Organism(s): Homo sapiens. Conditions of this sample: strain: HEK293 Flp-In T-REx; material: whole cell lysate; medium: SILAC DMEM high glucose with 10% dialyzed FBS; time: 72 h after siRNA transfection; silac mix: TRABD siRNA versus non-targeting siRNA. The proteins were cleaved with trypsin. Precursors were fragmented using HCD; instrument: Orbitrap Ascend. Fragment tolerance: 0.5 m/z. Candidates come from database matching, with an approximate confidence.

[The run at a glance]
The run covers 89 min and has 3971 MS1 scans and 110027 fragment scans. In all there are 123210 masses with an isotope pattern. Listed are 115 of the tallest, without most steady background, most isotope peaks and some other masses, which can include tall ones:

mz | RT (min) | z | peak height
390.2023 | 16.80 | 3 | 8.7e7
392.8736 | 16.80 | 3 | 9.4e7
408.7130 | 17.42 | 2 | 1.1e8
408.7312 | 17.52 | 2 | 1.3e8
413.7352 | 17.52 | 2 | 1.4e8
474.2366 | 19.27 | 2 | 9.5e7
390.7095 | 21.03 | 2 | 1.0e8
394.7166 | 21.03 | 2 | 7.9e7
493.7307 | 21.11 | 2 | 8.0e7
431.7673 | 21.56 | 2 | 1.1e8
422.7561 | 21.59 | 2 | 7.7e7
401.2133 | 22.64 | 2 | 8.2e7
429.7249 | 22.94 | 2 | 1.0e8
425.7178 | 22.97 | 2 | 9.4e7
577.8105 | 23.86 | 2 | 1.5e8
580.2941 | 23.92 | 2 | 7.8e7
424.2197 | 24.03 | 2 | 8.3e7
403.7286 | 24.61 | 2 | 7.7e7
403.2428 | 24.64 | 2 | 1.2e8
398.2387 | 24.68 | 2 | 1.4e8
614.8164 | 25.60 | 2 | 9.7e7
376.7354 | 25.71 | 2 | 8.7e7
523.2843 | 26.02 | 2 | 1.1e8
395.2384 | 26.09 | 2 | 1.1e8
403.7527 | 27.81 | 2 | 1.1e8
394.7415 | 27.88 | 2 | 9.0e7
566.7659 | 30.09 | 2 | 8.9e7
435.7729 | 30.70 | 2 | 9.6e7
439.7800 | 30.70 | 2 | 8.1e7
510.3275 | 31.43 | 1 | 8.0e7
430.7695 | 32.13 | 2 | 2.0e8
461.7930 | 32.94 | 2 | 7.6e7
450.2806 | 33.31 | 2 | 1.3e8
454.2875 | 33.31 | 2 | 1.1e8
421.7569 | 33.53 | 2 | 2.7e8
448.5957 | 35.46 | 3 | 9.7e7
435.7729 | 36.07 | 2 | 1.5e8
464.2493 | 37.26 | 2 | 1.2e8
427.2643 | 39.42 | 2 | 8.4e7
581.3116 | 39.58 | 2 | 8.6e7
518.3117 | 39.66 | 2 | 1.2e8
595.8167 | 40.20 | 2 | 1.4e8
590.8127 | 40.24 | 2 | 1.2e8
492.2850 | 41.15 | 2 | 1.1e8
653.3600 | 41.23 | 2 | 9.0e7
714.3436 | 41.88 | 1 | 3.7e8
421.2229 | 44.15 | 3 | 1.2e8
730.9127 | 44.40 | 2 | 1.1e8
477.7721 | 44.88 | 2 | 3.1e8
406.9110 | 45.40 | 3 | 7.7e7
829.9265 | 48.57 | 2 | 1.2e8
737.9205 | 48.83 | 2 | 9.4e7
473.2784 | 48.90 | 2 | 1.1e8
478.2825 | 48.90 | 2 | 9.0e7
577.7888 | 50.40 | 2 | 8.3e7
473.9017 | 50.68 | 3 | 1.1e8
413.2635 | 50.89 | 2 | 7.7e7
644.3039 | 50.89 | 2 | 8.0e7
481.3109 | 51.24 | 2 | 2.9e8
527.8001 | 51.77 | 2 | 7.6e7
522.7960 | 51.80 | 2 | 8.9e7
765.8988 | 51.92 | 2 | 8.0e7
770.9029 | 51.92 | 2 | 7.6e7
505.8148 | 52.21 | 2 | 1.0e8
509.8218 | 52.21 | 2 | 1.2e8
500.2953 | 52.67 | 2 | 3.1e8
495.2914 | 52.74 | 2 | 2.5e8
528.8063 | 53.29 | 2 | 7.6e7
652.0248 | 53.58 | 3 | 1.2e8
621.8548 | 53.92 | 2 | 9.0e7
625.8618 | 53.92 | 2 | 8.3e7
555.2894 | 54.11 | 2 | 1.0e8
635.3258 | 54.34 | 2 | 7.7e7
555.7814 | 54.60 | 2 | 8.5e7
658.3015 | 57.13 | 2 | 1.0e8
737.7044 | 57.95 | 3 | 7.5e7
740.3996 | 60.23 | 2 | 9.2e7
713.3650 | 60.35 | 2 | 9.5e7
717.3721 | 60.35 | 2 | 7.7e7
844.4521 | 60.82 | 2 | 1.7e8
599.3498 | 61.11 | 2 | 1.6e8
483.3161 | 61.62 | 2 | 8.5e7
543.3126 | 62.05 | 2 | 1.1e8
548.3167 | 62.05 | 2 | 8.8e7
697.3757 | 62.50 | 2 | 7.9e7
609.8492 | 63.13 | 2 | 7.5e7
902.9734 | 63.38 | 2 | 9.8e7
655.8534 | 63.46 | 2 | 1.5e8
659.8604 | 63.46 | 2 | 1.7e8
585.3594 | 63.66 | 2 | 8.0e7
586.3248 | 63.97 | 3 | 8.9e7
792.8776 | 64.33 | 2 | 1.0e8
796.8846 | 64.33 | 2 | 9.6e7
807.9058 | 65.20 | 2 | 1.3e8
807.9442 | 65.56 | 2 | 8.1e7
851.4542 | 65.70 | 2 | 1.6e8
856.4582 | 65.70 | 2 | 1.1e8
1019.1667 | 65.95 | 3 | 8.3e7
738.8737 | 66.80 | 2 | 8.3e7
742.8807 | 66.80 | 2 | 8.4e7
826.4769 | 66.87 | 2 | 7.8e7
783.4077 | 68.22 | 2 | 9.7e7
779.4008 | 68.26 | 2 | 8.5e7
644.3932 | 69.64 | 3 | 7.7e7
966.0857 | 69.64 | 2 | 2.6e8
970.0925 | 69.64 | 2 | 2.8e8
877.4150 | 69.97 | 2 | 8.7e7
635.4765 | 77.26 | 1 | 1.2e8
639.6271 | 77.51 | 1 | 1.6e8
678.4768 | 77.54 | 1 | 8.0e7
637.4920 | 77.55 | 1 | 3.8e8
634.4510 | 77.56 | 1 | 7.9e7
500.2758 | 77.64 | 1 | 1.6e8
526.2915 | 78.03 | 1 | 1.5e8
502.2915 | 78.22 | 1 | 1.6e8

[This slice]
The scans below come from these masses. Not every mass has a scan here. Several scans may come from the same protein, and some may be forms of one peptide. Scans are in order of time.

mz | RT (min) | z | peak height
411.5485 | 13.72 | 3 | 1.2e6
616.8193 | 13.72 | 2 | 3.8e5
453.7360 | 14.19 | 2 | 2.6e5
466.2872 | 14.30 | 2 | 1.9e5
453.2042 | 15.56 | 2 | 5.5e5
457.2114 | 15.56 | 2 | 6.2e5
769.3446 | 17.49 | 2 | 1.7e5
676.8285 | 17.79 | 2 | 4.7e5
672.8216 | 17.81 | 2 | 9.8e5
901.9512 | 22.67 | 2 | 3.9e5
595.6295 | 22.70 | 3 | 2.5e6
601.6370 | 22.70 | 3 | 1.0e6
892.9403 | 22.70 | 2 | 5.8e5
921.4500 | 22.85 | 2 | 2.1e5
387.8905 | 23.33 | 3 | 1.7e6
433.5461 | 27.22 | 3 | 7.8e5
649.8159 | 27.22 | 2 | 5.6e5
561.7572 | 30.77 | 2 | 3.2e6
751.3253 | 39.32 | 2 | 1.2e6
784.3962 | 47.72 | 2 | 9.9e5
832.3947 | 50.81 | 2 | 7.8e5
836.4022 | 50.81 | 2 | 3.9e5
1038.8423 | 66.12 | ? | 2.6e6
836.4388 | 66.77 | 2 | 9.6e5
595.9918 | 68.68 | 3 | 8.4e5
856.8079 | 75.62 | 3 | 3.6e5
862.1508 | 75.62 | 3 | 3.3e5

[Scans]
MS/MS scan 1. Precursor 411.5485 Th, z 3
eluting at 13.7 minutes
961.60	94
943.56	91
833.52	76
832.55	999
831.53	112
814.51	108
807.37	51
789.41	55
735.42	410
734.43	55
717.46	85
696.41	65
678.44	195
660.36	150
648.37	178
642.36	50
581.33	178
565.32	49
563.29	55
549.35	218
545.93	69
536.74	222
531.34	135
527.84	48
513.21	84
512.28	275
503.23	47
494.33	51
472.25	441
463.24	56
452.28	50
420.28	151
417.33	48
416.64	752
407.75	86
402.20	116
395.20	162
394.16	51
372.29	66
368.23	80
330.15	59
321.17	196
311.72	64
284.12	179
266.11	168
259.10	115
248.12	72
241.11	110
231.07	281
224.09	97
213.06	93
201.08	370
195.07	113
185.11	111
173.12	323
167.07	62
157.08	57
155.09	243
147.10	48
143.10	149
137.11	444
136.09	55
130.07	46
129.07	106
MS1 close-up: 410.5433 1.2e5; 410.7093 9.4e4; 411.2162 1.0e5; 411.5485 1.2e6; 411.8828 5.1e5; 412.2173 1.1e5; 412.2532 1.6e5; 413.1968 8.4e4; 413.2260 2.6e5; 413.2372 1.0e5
Top candidate: AAEEPSK[Label:13C(6)15N(2)]VEEK[Label:13C(6)15N(2)], 0.99
Matched peaks: 137.11 [y1-H2O]; 143.10 [b2]; 155.09 [y1]; 201.08 [b4++]; 266.11 [y2-H2O]; 284.12 [y2]; 368.23 [y6++]; 395.20 [y3-H2O]; 402.20 [b8-NH3++ or b8-H2O++]; 407.75 [y7-H2O++]; 416.64 [y7++]; 472.25 [y8-H2O++]; 494.33 [y4-H2O]; 512.28 [y4]; 513.21 [y4 M+1]; 536.74 [y9-H2O++]; 545.93 [y9++]; 581.33 [y10++]; 648.37 [y5]; 735.42 [y6]; 832.55 [y7]; 833.52 [y7 M+1]; 961.60 [y8]

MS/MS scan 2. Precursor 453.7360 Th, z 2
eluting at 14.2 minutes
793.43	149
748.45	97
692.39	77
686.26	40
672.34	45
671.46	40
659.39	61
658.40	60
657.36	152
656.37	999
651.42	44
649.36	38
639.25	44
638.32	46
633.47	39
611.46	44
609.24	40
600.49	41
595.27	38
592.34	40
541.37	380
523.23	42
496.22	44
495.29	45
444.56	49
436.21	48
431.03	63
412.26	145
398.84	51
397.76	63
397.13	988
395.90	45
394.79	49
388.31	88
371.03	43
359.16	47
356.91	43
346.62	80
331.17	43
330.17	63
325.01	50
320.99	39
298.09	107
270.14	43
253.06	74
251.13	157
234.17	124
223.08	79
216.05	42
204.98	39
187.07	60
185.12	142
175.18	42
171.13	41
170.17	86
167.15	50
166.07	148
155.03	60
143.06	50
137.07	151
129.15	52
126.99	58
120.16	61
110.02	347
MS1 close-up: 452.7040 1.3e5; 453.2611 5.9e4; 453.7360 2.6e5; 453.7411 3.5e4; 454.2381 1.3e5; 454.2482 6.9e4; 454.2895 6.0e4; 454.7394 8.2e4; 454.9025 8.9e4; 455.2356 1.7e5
Top candidate: IHDENLR[Label:13C(6)15N(4)], 0.99
Matched peaks: 110.02 [immonium H]; 185.12 [y1]; 223.08 [a2]; 234.17 [b2-NH3]; 251.13 [b2]; 298.09 [y2]; 388.31 [y6-H2O++]; 397.13 [y6++]; 412.26 [y3]; 495.29 [b4]; 541.37 [y4]; 592.34 [b5-NH3]; 609.24 [b5]; 638.32 [y5-H2O]; 656.37 [y5]; 657.36 [y5 M+1]; 793.43 [y6]

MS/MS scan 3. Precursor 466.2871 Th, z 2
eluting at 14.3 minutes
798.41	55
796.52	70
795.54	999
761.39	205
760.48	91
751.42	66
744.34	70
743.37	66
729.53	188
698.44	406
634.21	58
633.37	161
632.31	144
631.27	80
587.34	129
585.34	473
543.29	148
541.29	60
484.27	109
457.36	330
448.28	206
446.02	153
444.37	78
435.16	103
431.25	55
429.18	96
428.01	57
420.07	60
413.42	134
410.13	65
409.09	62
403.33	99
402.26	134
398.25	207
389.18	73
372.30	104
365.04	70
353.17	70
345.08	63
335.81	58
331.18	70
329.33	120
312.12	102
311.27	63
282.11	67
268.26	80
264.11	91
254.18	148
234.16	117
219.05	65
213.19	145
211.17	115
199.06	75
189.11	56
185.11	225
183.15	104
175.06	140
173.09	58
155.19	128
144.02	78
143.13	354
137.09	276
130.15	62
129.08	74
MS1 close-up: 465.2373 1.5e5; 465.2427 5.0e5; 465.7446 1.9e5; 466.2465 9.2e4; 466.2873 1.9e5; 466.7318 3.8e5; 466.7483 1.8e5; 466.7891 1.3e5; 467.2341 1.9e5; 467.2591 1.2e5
Top candidate: K[Label:13C(6)15N(2)]PLTTTPR[Label:13C(6)15N(4)], 0.99
Matched peaks: 185.11 [y1]; 234.16 [b2]; 264.11 [y2-H2O]; 282.11 [y2]; 329.33 [b3-H2O]; 398.25 [y7++]; 431.25 [b4-NH3]; 448.28 [b4]; 457.36 [precursor-H2O++]; 484.27 [y4]; 585.34 [y5]; 632.31 [b6-H2O]; 633.37 [b6-NH3]; 634.21 [b6-NH3 M+1]; 698.44 [y6]; 729.53 [b7-H2O]; 795.54 [y7]; 796.52 [y7 M+1]

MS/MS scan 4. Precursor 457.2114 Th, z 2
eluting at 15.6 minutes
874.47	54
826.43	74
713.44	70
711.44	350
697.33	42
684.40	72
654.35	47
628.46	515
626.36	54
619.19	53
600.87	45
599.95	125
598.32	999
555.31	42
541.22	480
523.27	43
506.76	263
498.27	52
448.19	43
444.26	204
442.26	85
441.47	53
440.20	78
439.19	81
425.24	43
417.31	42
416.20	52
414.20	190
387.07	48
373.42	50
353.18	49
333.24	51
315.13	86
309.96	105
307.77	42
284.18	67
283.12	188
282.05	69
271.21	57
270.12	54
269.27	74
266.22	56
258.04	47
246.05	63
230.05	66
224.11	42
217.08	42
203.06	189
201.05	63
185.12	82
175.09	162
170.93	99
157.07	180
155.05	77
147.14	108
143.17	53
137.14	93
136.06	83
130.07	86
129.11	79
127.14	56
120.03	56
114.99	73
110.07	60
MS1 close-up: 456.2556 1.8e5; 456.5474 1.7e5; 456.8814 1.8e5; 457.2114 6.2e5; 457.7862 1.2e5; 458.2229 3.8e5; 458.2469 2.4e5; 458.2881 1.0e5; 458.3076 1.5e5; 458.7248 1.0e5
Top candidate: SDLGPC[Carbamidomethyl]EK[Label:13C(6)15N(2)], 0.99
Matched peaks: 137.14 [y1-H2O]; 155.05 [y1]; 175.09 [a2]; 185.12 [b2-H2O]; 203.06 [b2]; 266.22 [y2-H2O]; 284.18 [y2]; 442.26 [a5]; 444.26 [y3]; 523.27 [y4-H2O]; 541.22 [y4]; 598.32 [y5]; 711.44 [y6]; 826.43 [y7]

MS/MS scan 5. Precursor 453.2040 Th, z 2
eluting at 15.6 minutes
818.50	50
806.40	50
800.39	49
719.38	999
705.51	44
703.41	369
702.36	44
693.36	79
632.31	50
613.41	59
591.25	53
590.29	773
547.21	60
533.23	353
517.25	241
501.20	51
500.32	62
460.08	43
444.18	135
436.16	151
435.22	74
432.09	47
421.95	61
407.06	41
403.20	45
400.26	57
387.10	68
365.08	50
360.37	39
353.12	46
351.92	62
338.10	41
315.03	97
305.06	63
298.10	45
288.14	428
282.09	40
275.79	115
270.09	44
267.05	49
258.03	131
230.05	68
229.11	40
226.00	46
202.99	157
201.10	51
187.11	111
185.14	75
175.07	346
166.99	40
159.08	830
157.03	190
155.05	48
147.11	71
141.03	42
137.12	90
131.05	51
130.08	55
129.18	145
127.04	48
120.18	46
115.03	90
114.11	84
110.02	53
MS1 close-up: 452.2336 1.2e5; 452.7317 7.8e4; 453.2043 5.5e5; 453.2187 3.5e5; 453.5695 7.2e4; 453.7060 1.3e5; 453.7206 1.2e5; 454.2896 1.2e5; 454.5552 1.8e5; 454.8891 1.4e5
Relative to scan 4, this peptide measures about 8.01 Da lighter. The peaks in common include scan 4's b2. Moved by the same mass: scan 4's y1 to 147.11, y3 to 436.16, y4 to 533.23, y5 to 590.29, y6 to 703.41.
Top candidate: SDLGPC[Carbamidomethyl]EK, 0.99
Matched peaks: 129.18 [y1-H2O]; 147.11 [y1]; 175.07 [a2]; 185.14 [b2-H2O]; 202.99 [b2]; 258.03 [y4-H2O++ or y2-H2O]; 288.14 [a3]; 298.10 [b3-H2O]; 436.16 [y3]; 444.18 [precursor-H2O++]; 533.23 [y4]; 590.29 [y5]; 591.25 [y5 M+1]; 703.41 [y6]; 800.39 [y7-H2O]

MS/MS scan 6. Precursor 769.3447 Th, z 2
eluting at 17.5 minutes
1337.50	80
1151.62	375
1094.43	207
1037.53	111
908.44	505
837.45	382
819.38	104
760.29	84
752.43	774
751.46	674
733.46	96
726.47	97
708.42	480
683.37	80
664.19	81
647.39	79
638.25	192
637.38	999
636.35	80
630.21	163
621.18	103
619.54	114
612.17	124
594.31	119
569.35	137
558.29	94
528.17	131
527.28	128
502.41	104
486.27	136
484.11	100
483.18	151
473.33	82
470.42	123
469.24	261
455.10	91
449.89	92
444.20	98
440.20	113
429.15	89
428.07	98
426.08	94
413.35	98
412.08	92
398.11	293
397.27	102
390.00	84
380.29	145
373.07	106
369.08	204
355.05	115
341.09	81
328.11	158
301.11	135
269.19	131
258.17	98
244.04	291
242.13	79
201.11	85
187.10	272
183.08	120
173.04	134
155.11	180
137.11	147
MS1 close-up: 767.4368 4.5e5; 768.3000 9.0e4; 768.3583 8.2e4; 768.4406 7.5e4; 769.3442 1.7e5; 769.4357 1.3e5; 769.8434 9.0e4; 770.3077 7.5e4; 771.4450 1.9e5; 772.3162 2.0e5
Top candidate: EAGEGGEAEAPAAEGGK[Label:13C(6)15N(2)], 0.99
Matched peaks: 137.11 [y1-H2O]; 155.11 [y1]; 173.04 [a2]; 183.08 [b2-H2O]; 201.11 [b2]; 258.17 [b3]; 269.19 [y3]; 369.08 [b4-H2O]; 398.11 [y4]; 426.08 [b5-H2O]; 444.20 [b5]; 469.24 [y5]; 483.18 [b6-H2O]; 612.17 [b7-H2O]; 630.21 [b7]; 637.38 [y7]; 638.25 [y7 M+1]; 708.42 [y8]; 760.29 [precursor-H2O++]; 819.38 [y9-H2O]; 837.45 [y9]; 908.44 [y10]; 1037.53 [y11]; 1094.43 [y12]; 1151.62 [y13]; 1337.50 [y15]

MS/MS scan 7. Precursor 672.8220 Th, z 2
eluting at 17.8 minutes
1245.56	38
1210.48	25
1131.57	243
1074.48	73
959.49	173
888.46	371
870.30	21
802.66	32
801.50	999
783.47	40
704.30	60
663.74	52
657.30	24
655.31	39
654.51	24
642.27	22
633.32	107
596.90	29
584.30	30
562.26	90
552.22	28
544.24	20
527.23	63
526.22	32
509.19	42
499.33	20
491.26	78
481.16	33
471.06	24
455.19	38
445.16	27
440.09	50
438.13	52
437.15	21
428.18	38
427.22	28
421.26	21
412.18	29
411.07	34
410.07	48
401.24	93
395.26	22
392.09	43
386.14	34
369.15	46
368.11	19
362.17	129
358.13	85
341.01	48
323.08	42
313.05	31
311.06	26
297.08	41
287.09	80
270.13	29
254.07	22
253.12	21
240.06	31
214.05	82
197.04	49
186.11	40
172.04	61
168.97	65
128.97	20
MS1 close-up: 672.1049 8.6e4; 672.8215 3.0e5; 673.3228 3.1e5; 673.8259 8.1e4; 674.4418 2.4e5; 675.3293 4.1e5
Top candidate: VNGDASPAAAESGAK, 0.99
Matched peaks: 186.11 [a2]; 197.04 [b2-NH3]; 214.05 [b2]; 253.12 [b3-H2O]; 254.07 [b3-NH3]; 358.13 [a4]; 362.17 [y4]; 368.11 [b4-H2O]; 369.15 [b4-NH3]; 386.14 [b4]; 401.24 [y9++]; 440.09 [b5-NH3]; 491.26 [y5]; 526.22 [b6-H2O]; 527.23 [b6-NH3]; 562.26 [y6]; 633.32 [y7]; 704.30 [y8]; 801.50 [y9]; 802.66 [y9 M+1]; 888.46 [y10]; 959.49 [y11]; 1074.48 [y12]; 1131.57 [y13]; 1245.56 [y14]

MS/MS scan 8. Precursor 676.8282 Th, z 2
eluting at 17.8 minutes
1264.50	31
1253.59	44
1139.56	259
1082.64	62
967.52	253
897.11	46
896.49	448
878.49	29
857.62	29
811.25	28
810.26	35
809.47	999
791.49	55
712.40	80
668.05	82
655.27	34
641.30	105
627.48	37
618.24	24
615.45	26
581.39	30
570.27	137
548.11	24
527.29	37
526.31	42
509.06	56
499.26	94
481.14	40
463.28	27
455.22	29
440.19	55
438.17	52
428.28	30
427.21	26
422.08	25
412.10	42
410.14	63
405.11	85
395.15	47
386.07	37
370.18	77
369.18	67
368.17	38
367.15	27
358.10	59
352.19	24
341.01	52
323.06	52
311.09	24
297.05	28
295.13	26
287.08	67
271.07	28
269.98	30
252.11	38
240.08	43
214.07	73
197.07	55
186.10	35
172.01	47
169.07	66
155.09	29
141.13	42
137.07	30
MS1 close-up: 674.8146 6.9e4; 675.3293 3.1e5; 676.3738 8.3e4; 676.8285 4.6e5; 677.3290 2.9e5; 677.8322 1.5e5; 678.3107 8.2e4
Compared with scan 7, this peptide measures about 8.01 Da heavier. Recurring here: scan 7's b2. Moved by the same mass, divided by the ion's charge: that scan's y4 to 370.18, y5 to 499.26, y6 to 570.27, y9 to 809.47, y9++ to 405.11.
Top candidate: VNGDASPAAAESGAK[Label:13C(6)15N(2)], 0.99
Matched peaks: 137.07 [y1-H2O]; 155.09 [y1]; 186.10 [a2]; 197.07 [b2-NH3]; 214.07 [b2]; 352.19 [y4-H2O]; 358.10 [a4]; 368.17 [b4-H2O]; 369.18 [b4-NH3]; 370.18 [y4]; 405.11 [y9++]; 440.19 [b5-NH3]; 499.26 [y5]; 526.31 [b6-H2O]; 570.27 [y6]; 641.30 [y7 or b7]; 668.05 [precursor-H2O++]; 791.49 [y9-H2O]; 809.47 [y9]; 878.49 [y10-H2O]; 896.49 [y10]; 967.52 [y11]; 1082.64 [y12]; 1139.56 [y13]; 1253.59 [y14]

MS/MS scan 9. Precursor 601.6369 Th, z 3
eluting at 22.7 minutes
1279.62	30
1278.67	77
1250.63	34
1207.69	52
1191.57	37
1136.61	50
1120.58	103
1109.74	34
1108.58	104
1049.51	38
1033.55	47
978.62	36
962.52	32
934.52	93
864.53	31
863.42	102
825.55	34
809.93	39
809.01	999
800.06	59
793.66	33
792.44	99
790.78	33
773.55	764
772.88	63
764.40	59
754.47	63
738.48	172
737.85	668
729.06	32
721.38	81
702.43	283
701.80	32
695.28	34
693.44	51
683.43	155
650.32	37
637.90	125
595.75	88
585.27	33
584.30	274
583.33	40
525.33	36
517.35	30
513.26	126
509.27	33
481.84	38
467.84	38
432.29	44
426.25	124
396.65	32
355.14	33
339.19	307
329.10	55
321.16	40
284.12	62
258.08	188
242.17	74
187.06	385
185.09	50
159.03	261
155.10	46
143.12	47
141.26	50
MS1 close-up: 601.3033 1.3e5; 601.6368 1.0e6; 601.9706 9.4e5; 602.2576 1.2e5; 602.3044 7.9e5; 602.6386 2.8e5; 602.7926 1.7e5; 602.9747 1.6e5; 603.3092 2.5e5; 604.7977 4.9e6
Top candidate: GEAAAER[Label:13C(6)15N(4)]PGEAAVASSPSK[Label:13C(6)15N(2)], 0.99
Matched peaks: 155.10 [y1]; 159.03 [a2]; 187.06 [b2]; 242.17 [y2]; 258.08 [b3]; 321.16 [y3-H2O]; 329.10 [b4]; 339.19 [y3]; 396.65 [b8++]; 426.25 [y4]; 513.26 [y5]; 525.33 [b11++]; 584.30 [y6]; 585.27 [y6 M+1]; 595.75 [precursor-H2O+++]; 637.90 [y13++]; 683.43 [y7]; 695.28 [b7]; 702.43 [y14++]; 737.85 [y15++]; 754.47 [y8]; 773.55 [y16++]; 792.44 [b8]; 809.01 [y17++]; 825.55 [y9]; 1049.51 [b11]; 1108.58 [y12]; 1109.74 [y12 M+1]; 1120.58 [b12]

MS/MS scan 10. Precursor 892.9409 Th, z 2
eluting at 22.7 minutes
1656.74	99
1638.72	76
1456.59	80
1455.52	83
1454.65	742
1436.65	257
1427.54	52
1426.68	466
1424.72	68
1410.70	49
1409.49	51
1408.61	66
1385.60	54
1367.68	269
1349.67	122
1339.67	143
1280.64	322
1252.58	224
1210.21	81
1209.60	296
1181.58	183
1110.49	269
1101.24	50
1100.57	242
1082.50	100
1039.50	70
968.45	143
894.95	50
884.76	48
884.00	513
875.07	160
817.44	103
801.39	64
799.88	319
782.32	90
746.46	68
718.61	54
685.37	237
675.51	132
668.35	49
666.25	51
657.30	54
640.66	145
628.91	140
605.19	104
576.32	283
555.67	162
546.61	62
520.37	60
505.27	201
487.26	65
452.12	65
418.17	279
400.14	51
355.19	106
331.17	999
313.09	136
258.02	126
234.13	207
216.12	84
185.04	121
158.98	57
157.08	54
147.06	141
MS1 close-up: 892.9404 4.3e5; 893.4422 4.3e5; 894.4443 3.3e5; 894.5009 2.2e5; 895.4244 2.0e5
Relative to scan 9, this peptide measures about 18.02 Da lighter. Shared peaks include that scan's b3. Shifted by that mass, divided by the ion's charge: scan 9's y13++ to 628.91, y17++ to 799.88.
Top candidate: GEAAAERPGEAAVASSPSK, 0.99
Matched peaks: 147.06 [y1]; 158.98 [a2]; 216.12 [y2-H2O]; 234.13 [y2]; 258.02 [b3]; 313.09 [y3-H2O]; 331.17 [y3]; 418.17 [y4]; 487.26 [y5-H2O]; 505.27 [y5]; 520.37 [b11++]; 555.67 [b12++]; 576.32 [y6]; 628.91 [y13++]; 668.35 [b7-NH3]; 675.51 [y7]; 685.37 [b7]; 746.46 [y8]; 782.32 [b8]; 799.88 [y17++]; 817.44 [y9]; 884.00 [precursor-H2O++]; 968.45 [b10]; 1039.50 [b11]; 1082.50 [a12 or y12-H2O]; 1100.57 [y12]; 1110.49 [b12]; 1181.58 [a13]; 1209.60 [b13]; 1280.64 [b14]; 1339.67 [a15]; 1349.67 [b15-H2O]; 1367.68 [b15]; 1385.60 [y14]; 1426.68 [a16]; 1436.65 [b16-H2O]; 1454.65 [b16]; 1455.52 [b16 M+1]; 1638.72 [b18]

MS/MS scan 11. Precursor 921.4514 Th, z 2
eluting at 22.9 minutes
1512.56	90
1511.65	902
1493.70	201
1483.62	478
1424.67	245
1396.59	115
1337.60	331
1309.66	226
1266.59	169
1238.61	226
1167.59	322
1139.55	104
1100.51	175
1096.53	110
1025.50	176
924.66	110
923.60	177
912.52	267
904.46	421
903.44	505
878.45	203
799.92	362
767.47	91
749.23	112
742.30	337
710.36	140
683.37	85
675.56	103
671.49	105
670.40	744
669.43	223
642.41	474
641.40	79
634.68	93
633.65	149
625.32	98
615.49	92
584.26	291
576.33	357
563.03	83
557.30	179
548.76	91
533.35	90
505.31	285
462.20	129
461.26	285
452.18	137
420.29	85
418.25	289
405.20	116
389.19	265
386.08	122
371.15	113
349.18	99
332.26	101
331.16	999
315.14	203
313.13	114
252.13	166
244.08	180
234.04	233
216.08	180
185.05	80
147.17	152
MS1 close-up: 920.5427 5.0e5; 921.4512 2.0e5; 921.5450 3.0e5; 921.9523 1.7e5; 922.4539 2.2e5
Compared with scan 10, this peptide measures about 57.02 Da heavier. Shared peaks include scan 10's y1, y2, y3, y4, y5, y6, y12 and y17++. Shifted by that mass, divided by the ion's charge: that scan's b3 to 315.14, b7 to 742.30, b10 to 1025.50, b11 to 1096.53, b11++ to 548.76.
Top candidate: [Carbamidomethyl]-GEAAAERPGEAAVASSPSK, 0.55 or GE[Carbamidomethyl]AAAERPGEAAVASSPSK, 0.10
Same sequence; the site is what is uncertain.
Matched peaks for the first candidate: 147.17 [y1]; 216.08 [a2 or y2-H2O]; 234.04 [y2]; 244.08 [b2]; 313.13 [y3-H2O]; 315.14 [b3]; 331.16 [y3]; 386.08 [b4]; 418.25 [y4]; 505.31 [y5]; 548.76 [b11++]; 576.33 [y6]; 584.26 [b12++]; 669.43 [b14++]; 742.30 [b7]; 799.92 [y17++]; 878.45 [b9-H2O]; 912.52 [precursor-H2O++]; 1025.50 [b10]; 1096.53 [b11]; 1100.51 [y12]; 1139.55 [a12]; 1167.59 [b12]; 1238.61 [y13-H2O or a13]; 1266.59 [b13]; 1309.66 [a14]; 1337.60 [b14]; 1424.67 [b15]; 1493.70 [b16-H2O]; 1511.65 [b16]; 1512.56 [b16 M+1]

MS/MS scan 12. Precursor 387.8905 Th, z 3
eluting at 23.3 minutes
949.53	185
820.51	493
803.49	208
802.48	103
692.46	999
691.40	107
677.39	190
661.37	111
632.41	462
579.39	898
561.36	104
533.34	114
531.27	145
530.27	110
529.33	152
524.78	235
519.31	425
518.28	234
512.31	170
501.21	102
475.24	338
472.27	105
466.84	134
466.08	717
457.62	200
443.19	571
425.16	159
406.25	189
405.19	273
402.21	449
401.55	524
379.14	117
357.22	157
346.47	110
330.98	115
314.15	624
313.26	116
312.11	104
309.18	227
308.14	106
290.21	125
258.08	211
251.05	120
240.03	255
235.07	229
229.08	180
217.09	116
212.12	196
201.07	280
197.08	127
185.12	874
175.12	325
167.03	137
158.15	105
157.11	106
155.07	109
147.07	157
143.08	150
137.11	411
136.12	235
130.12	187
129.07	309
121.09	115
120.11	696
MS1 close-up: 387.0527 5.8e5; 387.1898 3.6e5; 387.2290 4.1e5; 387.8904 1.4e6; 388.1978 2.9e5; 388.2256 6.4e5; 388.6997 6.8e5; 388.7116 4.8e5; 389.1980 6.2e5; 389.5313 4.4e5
Top candidate: LVEQLK[Label:13C(6)15N(2)]EER[Label:13C(6)15N(4)], 0.99
Matched peaks: 185.12 [y1]; 290.21 [y4++]; 314.15 [y2]; 443.19 [y3]; 475.24 [y7++]; 524.78 [y8++]; 561.36 [y4-H2O]; 579.39 [y4]; 692.46 [y5]; 802.48 [y6-H2O]; 803.49 [y6-NH3]; 820.51 [y6]; 949.53 [y7]

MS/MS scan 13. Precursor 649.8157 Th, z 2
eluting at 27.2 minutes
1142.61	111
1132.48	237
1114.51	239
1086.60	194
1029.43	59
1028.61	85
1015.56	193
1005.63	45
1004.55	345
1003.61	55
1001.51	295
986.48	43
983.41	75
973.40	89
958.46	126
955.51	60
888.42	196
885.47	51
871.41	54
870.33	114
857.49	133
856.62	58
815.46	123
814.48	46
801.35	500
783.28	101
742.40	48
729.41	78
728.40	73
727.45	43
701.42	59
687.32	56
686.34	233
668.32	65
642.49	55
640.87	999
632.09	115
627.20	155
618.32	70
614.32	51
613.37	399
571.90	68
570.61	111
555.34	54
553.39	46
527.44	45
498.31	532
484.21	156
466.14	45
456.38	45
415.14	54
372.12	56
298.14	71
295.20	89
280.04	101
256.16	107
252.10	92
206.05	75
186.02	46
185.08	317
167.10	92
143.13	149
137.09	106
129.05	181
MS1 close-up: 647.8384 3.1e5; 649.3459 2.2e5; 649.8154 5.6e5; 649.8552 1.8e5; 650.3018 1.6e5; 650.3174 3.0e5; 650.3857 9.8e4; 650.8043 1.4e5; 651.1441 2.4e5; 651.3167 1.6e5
Top candidate: R[Label:13C(6)15N(4)]MGESDDSILR[Label:13C(6)15N(4)], 0.99
Matched peaks: 167.10 [y1-H2O]; 185.08 [y1]; 456.38 [a4]; 466.14 [b4-H2O]; 484.21 [b4]; 498.31 [y4]; 553.39 [b5-H2O]; 613.37 [y5]; 614.32 [y5 M+1]; 640.87 [precursor-H2O++]; 668.32 [b6-H2O]; 686.34 [b6]; 687.32 [b6 M+1]; 728.40 [y6]; 783.28 [b7-H2O]; 801.35 [b7]; 815.46 [y7]; 870.33 [b8-H2O]; 888.42 [b8]; 1001.51 [y9]; 1114.51 [b10]; 1132.48 [y10]

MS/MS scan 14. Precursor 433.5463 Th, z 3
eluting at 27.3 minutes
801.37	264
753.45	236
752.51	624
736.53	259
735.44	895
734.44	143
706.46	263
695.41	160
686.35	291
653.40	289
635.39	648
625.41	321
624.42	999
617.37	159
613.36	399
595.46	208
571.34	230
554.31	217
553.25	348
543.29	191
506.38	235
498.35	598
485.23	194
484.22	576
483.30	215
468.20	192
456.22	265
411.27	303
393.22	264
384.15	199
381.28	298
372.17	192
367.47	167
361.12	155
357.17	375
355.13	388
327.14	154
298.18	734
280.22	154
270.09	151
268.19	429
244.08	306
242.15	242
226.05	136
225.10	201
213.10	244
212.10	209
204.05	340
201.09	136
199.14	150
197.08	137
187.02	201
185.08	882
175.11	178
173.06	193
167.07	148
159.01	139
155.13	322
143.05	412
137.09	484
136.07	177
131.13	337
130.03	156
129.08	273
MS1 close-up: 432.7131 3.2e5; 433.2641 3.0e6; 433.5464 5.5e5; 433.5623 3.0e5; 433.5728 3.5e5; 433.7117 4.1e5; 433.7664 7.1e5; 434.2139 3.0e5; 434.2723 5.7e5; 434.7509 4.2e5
The same neutral mass as scan 13, at another charge and at about the same time. Recurring here: scan 13's b4, b6, b7, y1, y4 and y5.
Top candidate: R[Label:13C(6)15N(4)]MGESDDSILR[Label:13C(6)15N(4)], 0.99
Matched peaks: 167.07 [y1-H2O]; 185.08 [y1]; 270.09 [a2]; 280.22 [y2-H2O or b2-H2O]; 298.18 [y2 or b2]; 327.14 [a3]; 355.13 [b3]; 411.27 [y3]; 456.22 [a4]; 484.22 [b4]; 485.23 [b4 M+1]; 498.35 [y4]; 571.34 [b5]; 613.36 [y5]; 686.35 [b6]; 801.37 [b7]

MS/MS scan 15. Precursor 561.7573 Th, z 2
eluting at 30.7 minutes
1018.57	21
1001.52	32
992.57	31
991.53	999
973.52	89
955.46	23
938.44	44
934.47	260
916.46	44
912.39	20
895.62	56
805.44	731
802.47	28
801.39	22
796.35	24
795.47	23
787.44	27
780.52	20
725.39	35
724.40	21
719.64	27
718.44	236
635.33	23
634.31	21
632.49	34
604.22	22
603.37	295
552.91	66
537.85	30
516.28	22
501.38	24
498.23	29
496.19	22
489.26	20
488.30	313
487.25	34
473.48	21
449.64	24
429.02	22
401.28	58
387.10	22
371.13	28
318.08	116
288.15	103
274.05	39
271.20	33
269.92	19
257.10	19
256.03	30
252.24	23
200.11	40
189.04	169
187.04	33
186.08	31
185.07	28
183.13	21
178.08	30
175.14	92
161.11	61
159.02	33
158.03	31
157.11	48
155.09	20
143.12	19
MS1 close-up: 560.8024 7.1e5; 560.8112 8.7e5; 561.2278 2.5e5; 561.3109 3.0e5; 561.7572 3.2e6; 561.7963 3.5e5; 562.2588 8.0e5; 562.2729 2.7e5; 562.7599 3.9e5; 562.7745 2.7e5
Top candidate: MGESDDSILR, 0.99
Matched peaks: 157.11 [y1-H2O]; 161.11 [a2]; 175.14 [y1]; 189.04 [b2]; 271.20 [y2-NH3]; 288.15 [y2]; 318.08 [b3]; 387.10 [b4-H2O]; 401.28 [y3]; 488.30 [y4]; 489.26 [y4 M+1]; 603.37 [y5]; 604.22 [y5 M+1]; 635.33 [b6]; 718.44 [y6]; 787.44 [y7-H2O]; 805.44 [y7]; 916.46 [y8-H2O]; 934.47 [y8]; 973.52 [y9-H2O]; 991.53 [y9]; 992.57 [y9 M+1]

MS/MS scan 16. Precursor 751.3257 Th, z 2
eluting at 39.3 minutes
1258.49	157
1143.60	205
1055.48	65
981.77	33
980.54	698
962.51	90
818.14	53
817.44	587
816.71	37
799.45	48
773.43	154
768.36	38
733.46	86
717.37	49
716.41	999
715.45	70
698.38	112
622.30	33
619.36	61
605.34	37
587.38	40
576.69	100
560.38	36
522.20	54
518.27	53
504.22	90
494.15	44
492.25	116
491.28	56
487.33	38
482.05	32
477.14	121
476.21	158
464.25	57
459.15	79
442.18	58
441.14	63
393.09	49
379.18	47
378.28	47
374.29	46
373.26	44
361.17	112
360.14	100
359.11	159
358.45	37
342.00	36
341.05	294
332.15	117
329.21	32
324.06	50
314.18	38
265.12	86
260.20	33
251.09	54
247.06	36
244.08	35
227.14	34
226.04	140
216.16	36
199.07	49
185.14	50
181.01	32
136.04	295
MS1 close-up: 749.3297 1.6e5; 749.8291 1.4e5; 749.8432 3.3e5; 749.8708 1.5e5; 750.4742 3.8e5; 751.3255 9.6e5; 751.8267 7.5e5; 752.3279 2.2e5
Top candidate: ENDYYTPTGEFR[Label:13C(6)15N(4)], 0.99
Matched peaks: 136.04 [immonium Y]; 185.14 [y1]; 216.16 [a2]; 226.04 [b2-H2O]; 244.08 [b2]; 314.18 [y2-H2O]; 332.15 [y2]; 341.05 [b3-H2O]; 359.11 [b3]; 494.15 [a4]; 504.22 [b4-H2O]; 518.27 [y4]; 522.20 [b4]; 619.36 [y5]; 698.38 [y6-H2O]; 716.41 [y6]; 717.37 [y6 M+1]; 768.36 [b6-H2O]; 799.45 [y7-H2O]; 817.44 [y7]; 962.51 [y8-H2O]; 980.54 [y8]; 1143.60 [y9]; 1258.49 [y10]

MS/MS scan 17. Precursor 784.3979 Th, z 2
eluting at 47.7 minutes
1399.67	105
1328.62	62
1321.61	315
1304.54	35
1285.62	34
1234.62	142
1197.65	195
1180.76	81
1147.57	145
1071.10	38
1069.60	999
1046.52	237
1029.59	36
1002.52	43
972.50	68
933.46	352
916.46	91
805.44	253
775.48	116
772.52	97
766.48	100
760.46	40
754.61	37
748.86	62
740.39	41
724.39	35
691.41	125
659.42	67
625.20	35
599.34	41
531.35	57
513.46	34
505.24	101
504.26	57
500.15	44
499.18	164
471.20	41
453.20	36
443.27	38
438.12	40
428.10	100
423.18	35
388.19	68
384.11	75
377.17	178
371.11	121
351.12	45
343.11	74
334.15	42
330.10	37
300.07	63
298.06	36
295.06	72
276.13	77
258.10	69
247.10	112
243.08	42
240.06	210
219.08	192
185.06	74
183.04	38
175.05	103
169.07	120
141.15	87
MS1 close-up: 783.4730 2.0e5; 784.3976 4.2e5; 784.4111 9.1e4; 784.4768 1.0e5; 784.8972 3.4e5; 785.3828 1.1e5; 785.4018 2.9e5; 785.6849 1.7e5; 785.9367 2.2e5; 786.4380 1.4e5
Top candidate: APAMQPAEIQFAQR[Label:13C(6)15N(4)], 0.99
Matched peaks: 141.15 [a2]; 169.07 [b2]; 185.06 [y1]; 240.06 [b3]; 295.06 [y2-H2O]; 343.11 [a4]; 371.11 [b4]; 384.11 [y3]; 471.20 [a5]; 499.18 [b5]; 500.15 [b5 M+1]; 531.35 [y4]; 599.34 [y10++]; 659.42 [y5]; 691.41 [y12-H2O++]; 748.86 [y13++]; 772.52 [y6]; 775.48 [precursor-H2O++]; 972.50 [y8]; 1069.60 [y9]; 1197.65 [y10]; 1328.62 [y11]; 1399.67 [y12]

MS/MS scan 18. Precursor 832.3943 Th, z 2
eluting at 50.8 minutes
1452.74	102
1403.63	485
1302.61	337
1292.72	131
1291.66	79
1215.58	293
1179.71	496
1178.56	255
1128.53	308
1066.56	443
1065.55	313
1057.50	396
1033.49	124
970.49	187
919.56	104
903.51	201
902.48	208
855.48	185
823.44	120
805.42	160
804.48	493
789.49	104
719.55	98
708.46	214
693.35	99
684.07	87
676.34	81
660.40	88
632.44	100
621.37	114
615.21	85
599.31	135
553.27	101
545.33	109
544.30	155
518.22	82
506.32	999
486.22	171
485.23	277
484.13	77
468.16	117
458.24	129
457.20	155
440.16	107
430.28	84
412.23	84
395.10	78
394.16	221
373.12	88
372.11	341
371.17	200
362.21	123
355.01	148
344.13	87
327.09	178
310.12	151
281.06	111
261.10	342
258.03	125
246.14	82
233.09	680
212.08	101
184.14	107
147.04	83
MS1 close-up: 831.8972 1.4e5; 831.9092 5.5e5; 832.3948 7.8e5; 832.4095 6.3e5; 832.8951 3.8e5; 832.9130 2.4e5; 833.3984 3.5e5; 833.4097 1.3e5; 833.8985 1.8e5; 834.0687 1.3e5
Top candidate: FITSSASDFSDPVYK, 0.99
Matched peaks: 147.04 [y1]; 233.09 [a2]; 261.10 [b2]; 310.12 [y2]; 344.13 [b3-H2O]; 362.21 [b3]; 506.32 [y4]; 518.22 [b5-H2O]; 621.37 [y5]; 676.34 [b7-H2O]; 708.46 [y6]; 823.44 [precursor-H2O++]; 855.48 [y7]; 970.49 [y8]; 1057.50 [y9]; 1128.53 [y10]; 1215.58 [y11]; 1302.61 [y12]; 1403.63 [y13]

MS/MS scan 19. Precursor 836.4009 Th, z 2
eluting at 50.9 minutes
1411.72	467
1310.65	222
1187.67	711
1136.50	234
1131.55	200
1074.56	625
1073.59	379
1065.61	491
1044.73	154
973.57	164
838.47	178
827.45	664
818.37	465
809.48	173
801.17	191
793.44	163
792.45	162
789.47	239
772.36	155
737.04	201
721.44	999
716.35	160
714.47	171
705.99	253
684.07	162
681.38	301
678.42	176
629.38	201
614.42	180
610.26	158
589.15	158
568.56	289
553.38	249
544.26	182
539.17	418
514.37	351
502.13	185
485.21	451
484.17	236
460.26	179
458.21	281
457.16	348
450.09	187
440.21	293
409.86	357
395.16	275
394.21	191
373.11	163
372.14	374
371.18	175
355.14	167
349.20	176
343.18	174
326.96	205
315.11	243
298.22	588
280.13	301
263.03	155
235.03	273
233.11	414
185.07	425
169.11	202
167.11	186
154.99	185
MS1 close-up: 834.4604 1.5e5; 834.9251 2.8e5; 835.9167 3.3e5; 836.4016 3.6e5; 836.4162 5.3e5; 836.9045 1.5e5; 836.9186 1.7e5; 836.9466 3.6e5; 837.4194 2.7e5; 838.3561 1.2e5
Relative to scan 18, this peptide measures about 8.01 Da heavier. Moved by the same mass: that scan's y1 to 154.99, y4 to 514.37, y5 to 629.38, y6 to 716.35, y9 to 1065.61.
Top candidate: FITSSASDFSDPVYK[Label:13C(6)15N(2)], 0.99
Matched peaks: 154.99 [y1]; 233.11 [a2]; 514.37 [y4]; 629.38 [y5]; 716.35 [y6]; 809.48 [b8]; 827.45 [precursor-H2O++]; 1065.61 [y9]; 1136.50 [y10]; 1310.65 [y12]; 1411.72 [y13]

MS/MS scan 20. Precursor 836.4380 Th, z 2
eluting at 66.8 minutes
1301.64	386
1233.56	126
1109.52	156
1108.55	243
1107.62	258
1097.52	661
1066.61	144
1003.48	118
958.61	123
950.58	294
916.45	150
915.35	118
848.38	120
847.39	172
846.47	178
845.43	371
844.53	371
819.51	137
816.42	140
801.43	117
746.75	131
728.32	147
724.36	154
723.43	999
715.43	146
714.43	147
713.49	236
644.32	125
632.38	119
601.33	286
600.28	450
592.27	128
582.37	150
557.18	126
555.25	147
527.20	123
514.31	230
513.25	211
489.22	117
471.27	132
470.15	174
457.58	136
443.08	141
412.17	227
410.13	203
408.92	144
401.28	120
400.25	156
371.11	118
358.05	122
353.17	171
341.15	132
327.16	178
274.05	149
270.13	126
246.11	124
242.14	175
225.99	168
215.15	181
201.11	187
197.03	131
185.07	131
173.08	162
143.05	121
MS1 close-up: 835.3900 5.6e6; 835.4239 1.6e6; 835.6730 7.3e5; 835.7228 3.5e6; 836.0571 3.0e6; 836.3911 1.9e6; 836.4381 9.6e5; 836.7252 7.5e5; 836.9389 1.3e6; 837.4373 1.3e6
Top candidate: EIQGFFNIPVDNLR[Label:13C(6)15N(4)], 0.99
Matched peaks: 185.07 [y1]; 215.15 [a2]; 353.17 [b3-H2O]; 371.11 [b3]; 400.25 [a4]; 410.13 [b4-H2O]; 412.17 [y3]; 527.20 [y4]; 557.18 [b5-H2O]; 723.43 [y6]; 724.36 [y6 M+1]; 950.58 [y8]; 1097.52 [y9]; 1301.64 [y11]

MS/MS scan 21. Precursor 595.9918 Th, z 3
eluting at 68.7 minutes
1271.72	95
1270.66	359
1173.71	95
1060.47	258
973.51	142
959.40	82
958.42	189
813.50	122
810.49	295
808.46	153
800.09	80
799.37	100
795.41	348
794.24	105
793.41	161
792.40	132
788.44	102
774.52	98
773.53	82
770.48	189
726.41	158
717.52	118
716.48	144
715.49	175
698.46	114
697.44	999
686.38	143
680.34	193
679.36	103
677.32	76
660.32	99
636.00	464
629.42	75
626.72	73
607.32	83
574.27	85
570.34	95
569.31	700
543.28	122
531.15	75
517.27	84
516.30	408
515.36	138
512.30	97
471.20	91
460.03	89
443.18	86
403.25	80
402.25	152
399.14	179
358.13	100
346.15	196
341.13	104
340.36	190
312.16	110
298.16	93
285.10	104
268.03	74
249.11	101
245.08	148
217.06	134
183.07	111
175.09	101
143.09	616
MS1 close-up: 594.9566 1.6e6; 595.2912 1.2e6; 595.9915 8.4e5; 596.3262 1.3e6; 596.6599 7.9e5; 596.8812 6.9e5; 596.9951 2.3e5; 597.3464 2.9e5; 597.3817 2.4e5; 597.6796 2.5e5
Top candidate: [Carbamidomethyl]-LPFTPLSYIQGLSHR, 0.90
Matched peaks: 143.09 [a1]; 175.09 [y1]; 268.03 [b2]; 285.10 [y5++]; 312.16 [y2]; 399.14 [y3]; 512.30 [y4]; 516.30 [b4]; 517.27 [b4 M+1]; 531.15 [y9++]; 569.31 [y5]; 570.34 [y5 M+1]; 626.72 [y11-H2O++]; 636.00 [y11++]; 677.32 [y12-H2O++]; 679.36 [y6-H2O]; 680.34 [y6-NH3]; 686.38 [y12++]; 697.44 [y6]; 726.41 [b6]; 792.40 [y7-H2O]; 793.41 [y7-NH3]; 794.24 [y7-NH3 M+1]; 795.41 [b7-H2O]; 808.46 [y14++]; 810.49 [y7]; 813.50 [b7]; 973.51 [y8]; 1060.47 [y9]; 1173.71 [y10]; 1270.66 [y11]; 1271.72 [y11 M+1]

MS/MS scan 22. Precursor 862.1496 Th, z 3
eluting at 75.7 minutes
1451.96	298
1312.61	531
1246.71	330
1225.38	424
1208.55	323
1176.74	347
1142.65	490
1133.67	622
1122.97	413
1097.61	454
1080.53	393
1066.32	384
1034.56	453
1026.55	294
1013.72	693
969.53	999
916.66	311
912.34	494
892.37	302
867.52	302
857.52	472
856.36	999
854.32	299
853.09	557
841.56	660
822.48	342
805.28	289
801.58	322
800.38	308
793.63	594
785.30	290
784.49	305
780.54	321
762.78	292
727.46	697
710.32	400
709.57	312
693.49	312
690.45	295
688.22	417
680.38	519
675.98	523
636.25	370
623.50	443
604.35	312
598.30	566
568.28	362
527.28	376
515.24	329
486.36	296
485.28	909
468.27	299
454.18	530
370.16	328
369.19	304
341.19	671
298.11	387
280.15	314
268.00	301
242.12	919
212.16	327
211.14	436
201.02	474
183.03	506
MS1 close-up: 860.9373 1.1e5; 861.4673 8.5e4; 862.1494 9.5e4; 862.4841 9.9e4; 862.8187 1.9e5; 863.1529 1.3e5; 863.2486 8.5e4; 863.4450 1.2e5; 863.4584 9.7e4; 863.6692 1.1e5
Top candidate: IQVLTDK[Label:13C(6)15N(2)]IDVLLQQIEELGSEGK[Label:13C(6)15N(2)], 0.99
Matched peaks: 212.16 [y2]; 242.12 [b2]; 341.19 [y3 or b3]; 468.27 [y5-NH3]; 485.28 [y5]; 486.36 [y5 M+1]; 598.30 [y6]; 680.38 [b12++]; 727.46 [y7]; 856.36 [y8]; 857.52 [y8 M+1]; 969.53 [y9]; 1034.56 [b9]; 1066.32 [y19++]; 1097.61 [y10]; 1122.97 [b20++ or y20++]; 1133.67 [b10]; 1246.71 [b11]; 1451.96 [y13]

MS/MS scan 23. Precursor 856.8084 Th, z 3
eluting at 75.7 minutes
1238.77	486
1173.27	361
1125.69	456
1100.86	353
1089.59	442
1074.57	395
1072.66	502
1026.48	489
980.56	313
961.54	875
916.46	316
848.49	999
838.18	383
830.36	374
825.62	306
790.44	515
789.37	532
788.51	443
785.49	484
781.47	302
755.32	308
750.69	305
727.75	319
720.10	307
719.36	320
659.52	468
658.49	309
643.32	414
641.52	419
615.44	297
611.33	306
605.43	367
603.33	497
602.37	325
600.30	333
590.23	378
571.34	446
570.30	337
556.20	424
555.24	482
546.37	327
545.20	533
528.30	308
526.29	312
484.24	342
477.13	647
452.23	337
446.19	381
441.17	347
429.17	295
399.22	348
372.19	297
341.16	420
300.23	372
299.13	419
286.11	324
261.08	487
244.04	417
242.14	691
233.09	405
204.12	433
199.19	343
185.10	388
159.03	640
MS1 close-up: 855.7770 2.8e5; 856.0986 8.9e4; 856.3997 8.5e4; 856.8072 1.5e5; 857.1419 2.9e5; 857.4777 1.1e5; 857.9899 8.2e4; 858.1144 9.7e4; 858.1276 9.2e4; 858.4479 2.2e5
Top candidate: IQVLTDKIDVLLQQIEELGSEGK, 0.99
Matched peaks: 204.12 [y2]; 242.14 [b2]; 341.16 [b3]; 477.13 [y5]; 555.24 [b5]; 590.23 [y6]; 719.36 [y7]; 848.49 [y8]; 961.54 [y9]; 1026.48 [b9]; 1089.59 [y10]; 1125.69 [b10]; 1238.77 [b11]

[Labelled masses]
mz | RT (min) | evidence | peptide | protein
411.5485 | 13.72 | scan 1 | AAEEPSK[Label:13C(6)15N(2)]VEEK[Label:13C(6)15N(2)] | MARCKS
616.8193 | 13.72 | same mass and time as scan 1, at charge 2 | AAEEPSK[Label:13C(6)15N(2)]VEEK[Label:13C(6)15N(2)] | MARCKS
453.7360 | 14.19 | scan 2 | IHDENLR[Label:13C(6)15N(4)] | LUC7L3
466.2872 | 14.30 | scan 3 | K[Label:13C(6)15N(2)]PLTTTPR[Label:13C(6)15N(4)] | RRP1B
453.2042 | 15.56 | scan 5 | SDLGPC[Carbamidomethyl]EK | LUC7L3
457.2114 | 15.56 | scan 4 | SDLGPC[Carbamidomethyl]EK[Label:13C(6)15N(2)] | LUC7L3
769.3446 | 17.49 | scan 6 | EAGEGGEAEAPAAEGGK[Label:13C(6)15N(2)] | MARCKS
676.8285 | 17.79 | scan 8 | VNGDASPAAAESGAK[Label:13C(6)15N(2)] | MARCKS
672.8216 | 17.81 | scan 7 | VNGDASPAAAESGAK | MARCKS
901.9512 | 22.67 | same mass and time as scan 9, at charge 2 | GEAAAER[Label:13C(6)15N(4)]PGEAAVASSPSK[Label:13C(6)15N(2)] | MARCKS
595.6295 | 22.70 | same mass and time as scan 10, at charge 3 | GEAAAERPGEAAVASSPSK | MARCKS
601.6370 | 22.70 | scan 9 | GEAAAER[Label:13C(6)15N(4)]PGEAAVASSPSK[Label:13C(6)15N(2)] | MARCKS
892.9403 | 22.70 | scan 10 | GEAAAERPGEAAVASSPSK | MARCKS
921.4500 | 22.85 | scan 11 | [Carbamidomethyl]-GEAAAERPGEAAVASSPSK (uncertain) | MARCKS, if the peptide is right
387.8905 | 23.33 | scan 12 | LVEQLK[Label:13C(6)15N(2)]EER[Label:13C(6)15N(4)] | LUC7L3
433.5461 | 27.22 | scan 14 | R[Label:13C(6)15N(4)]MGESDDSILR[Label:13C(6)15N(4)] | RPS21
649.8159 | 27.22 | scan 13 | R[Label:13C(6)15N(4)]MGESDDSILR[Label:13C(6)15N(4)] | RPS21
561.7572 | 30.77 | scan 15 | MGESDDSILR | RPS21
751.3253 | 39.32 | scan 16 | ENDYYTPTGEFR[Label:13C(6)15N(4)] | STT3A
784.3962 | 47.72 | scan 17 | APAMQPAEIQFAQR[Label:13C(6)15N(4)] | RRP1B
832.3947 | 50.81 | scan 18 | FITSSASDFSDPVYK | ERI1
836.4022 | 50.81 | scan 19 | FITSSASDFSDPVYK[Label:13C(6)15N(2)] | ERI1
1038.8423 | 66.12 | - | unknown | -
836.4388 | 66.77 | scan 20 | EIQGFFNIPVDNLR[Label:13C(6)15N(4)] | PRPSAP2
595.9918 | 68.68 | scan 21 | [Carbamidomethyl]-LPFTPLSYIQGLSHR | TMCO1
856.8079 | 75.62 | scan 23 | IQVLTDKIDVLLQQIEELGSEGK | LUC7L3
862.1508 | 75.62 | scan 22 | IQVLTDK[Label:13C(6)15N(2)]IDVLLQQIEELGSEGK[Label:13C(6)15N(2)] | LUC7L3

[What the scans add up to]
- Scans 1, 6, 7, 8, 9 and 10: 4 peptides of Myristoylated alanine-rich C-kinase substrate (MARCKS, P29966). These scans cover residues 12-30, 41-55, 177-193 and 257-267 of its 332 residues. Scan 11 may belong here too.
- Scans 2, 4, 5, 12, 22 and 23: 4 peptides of Luc7-like protein 3 (LUC7L3, O95232). These scans cover residues 53-67, 129-151 and 161-169 of its 432 residues.
- Scans 3 and 17: 2 peptides of Ribosomal RNA processing protein 1 homolog B (RRP1B, Q14684). These scans cover residues 2-15 and 742-749 of its 758 residues.
- Scans 13, 14 and 15: 2 peptides of Small ribosomal subunit protein eS21 (RPS21, P63220). These scans cover residues 61-71 of its 83 residues.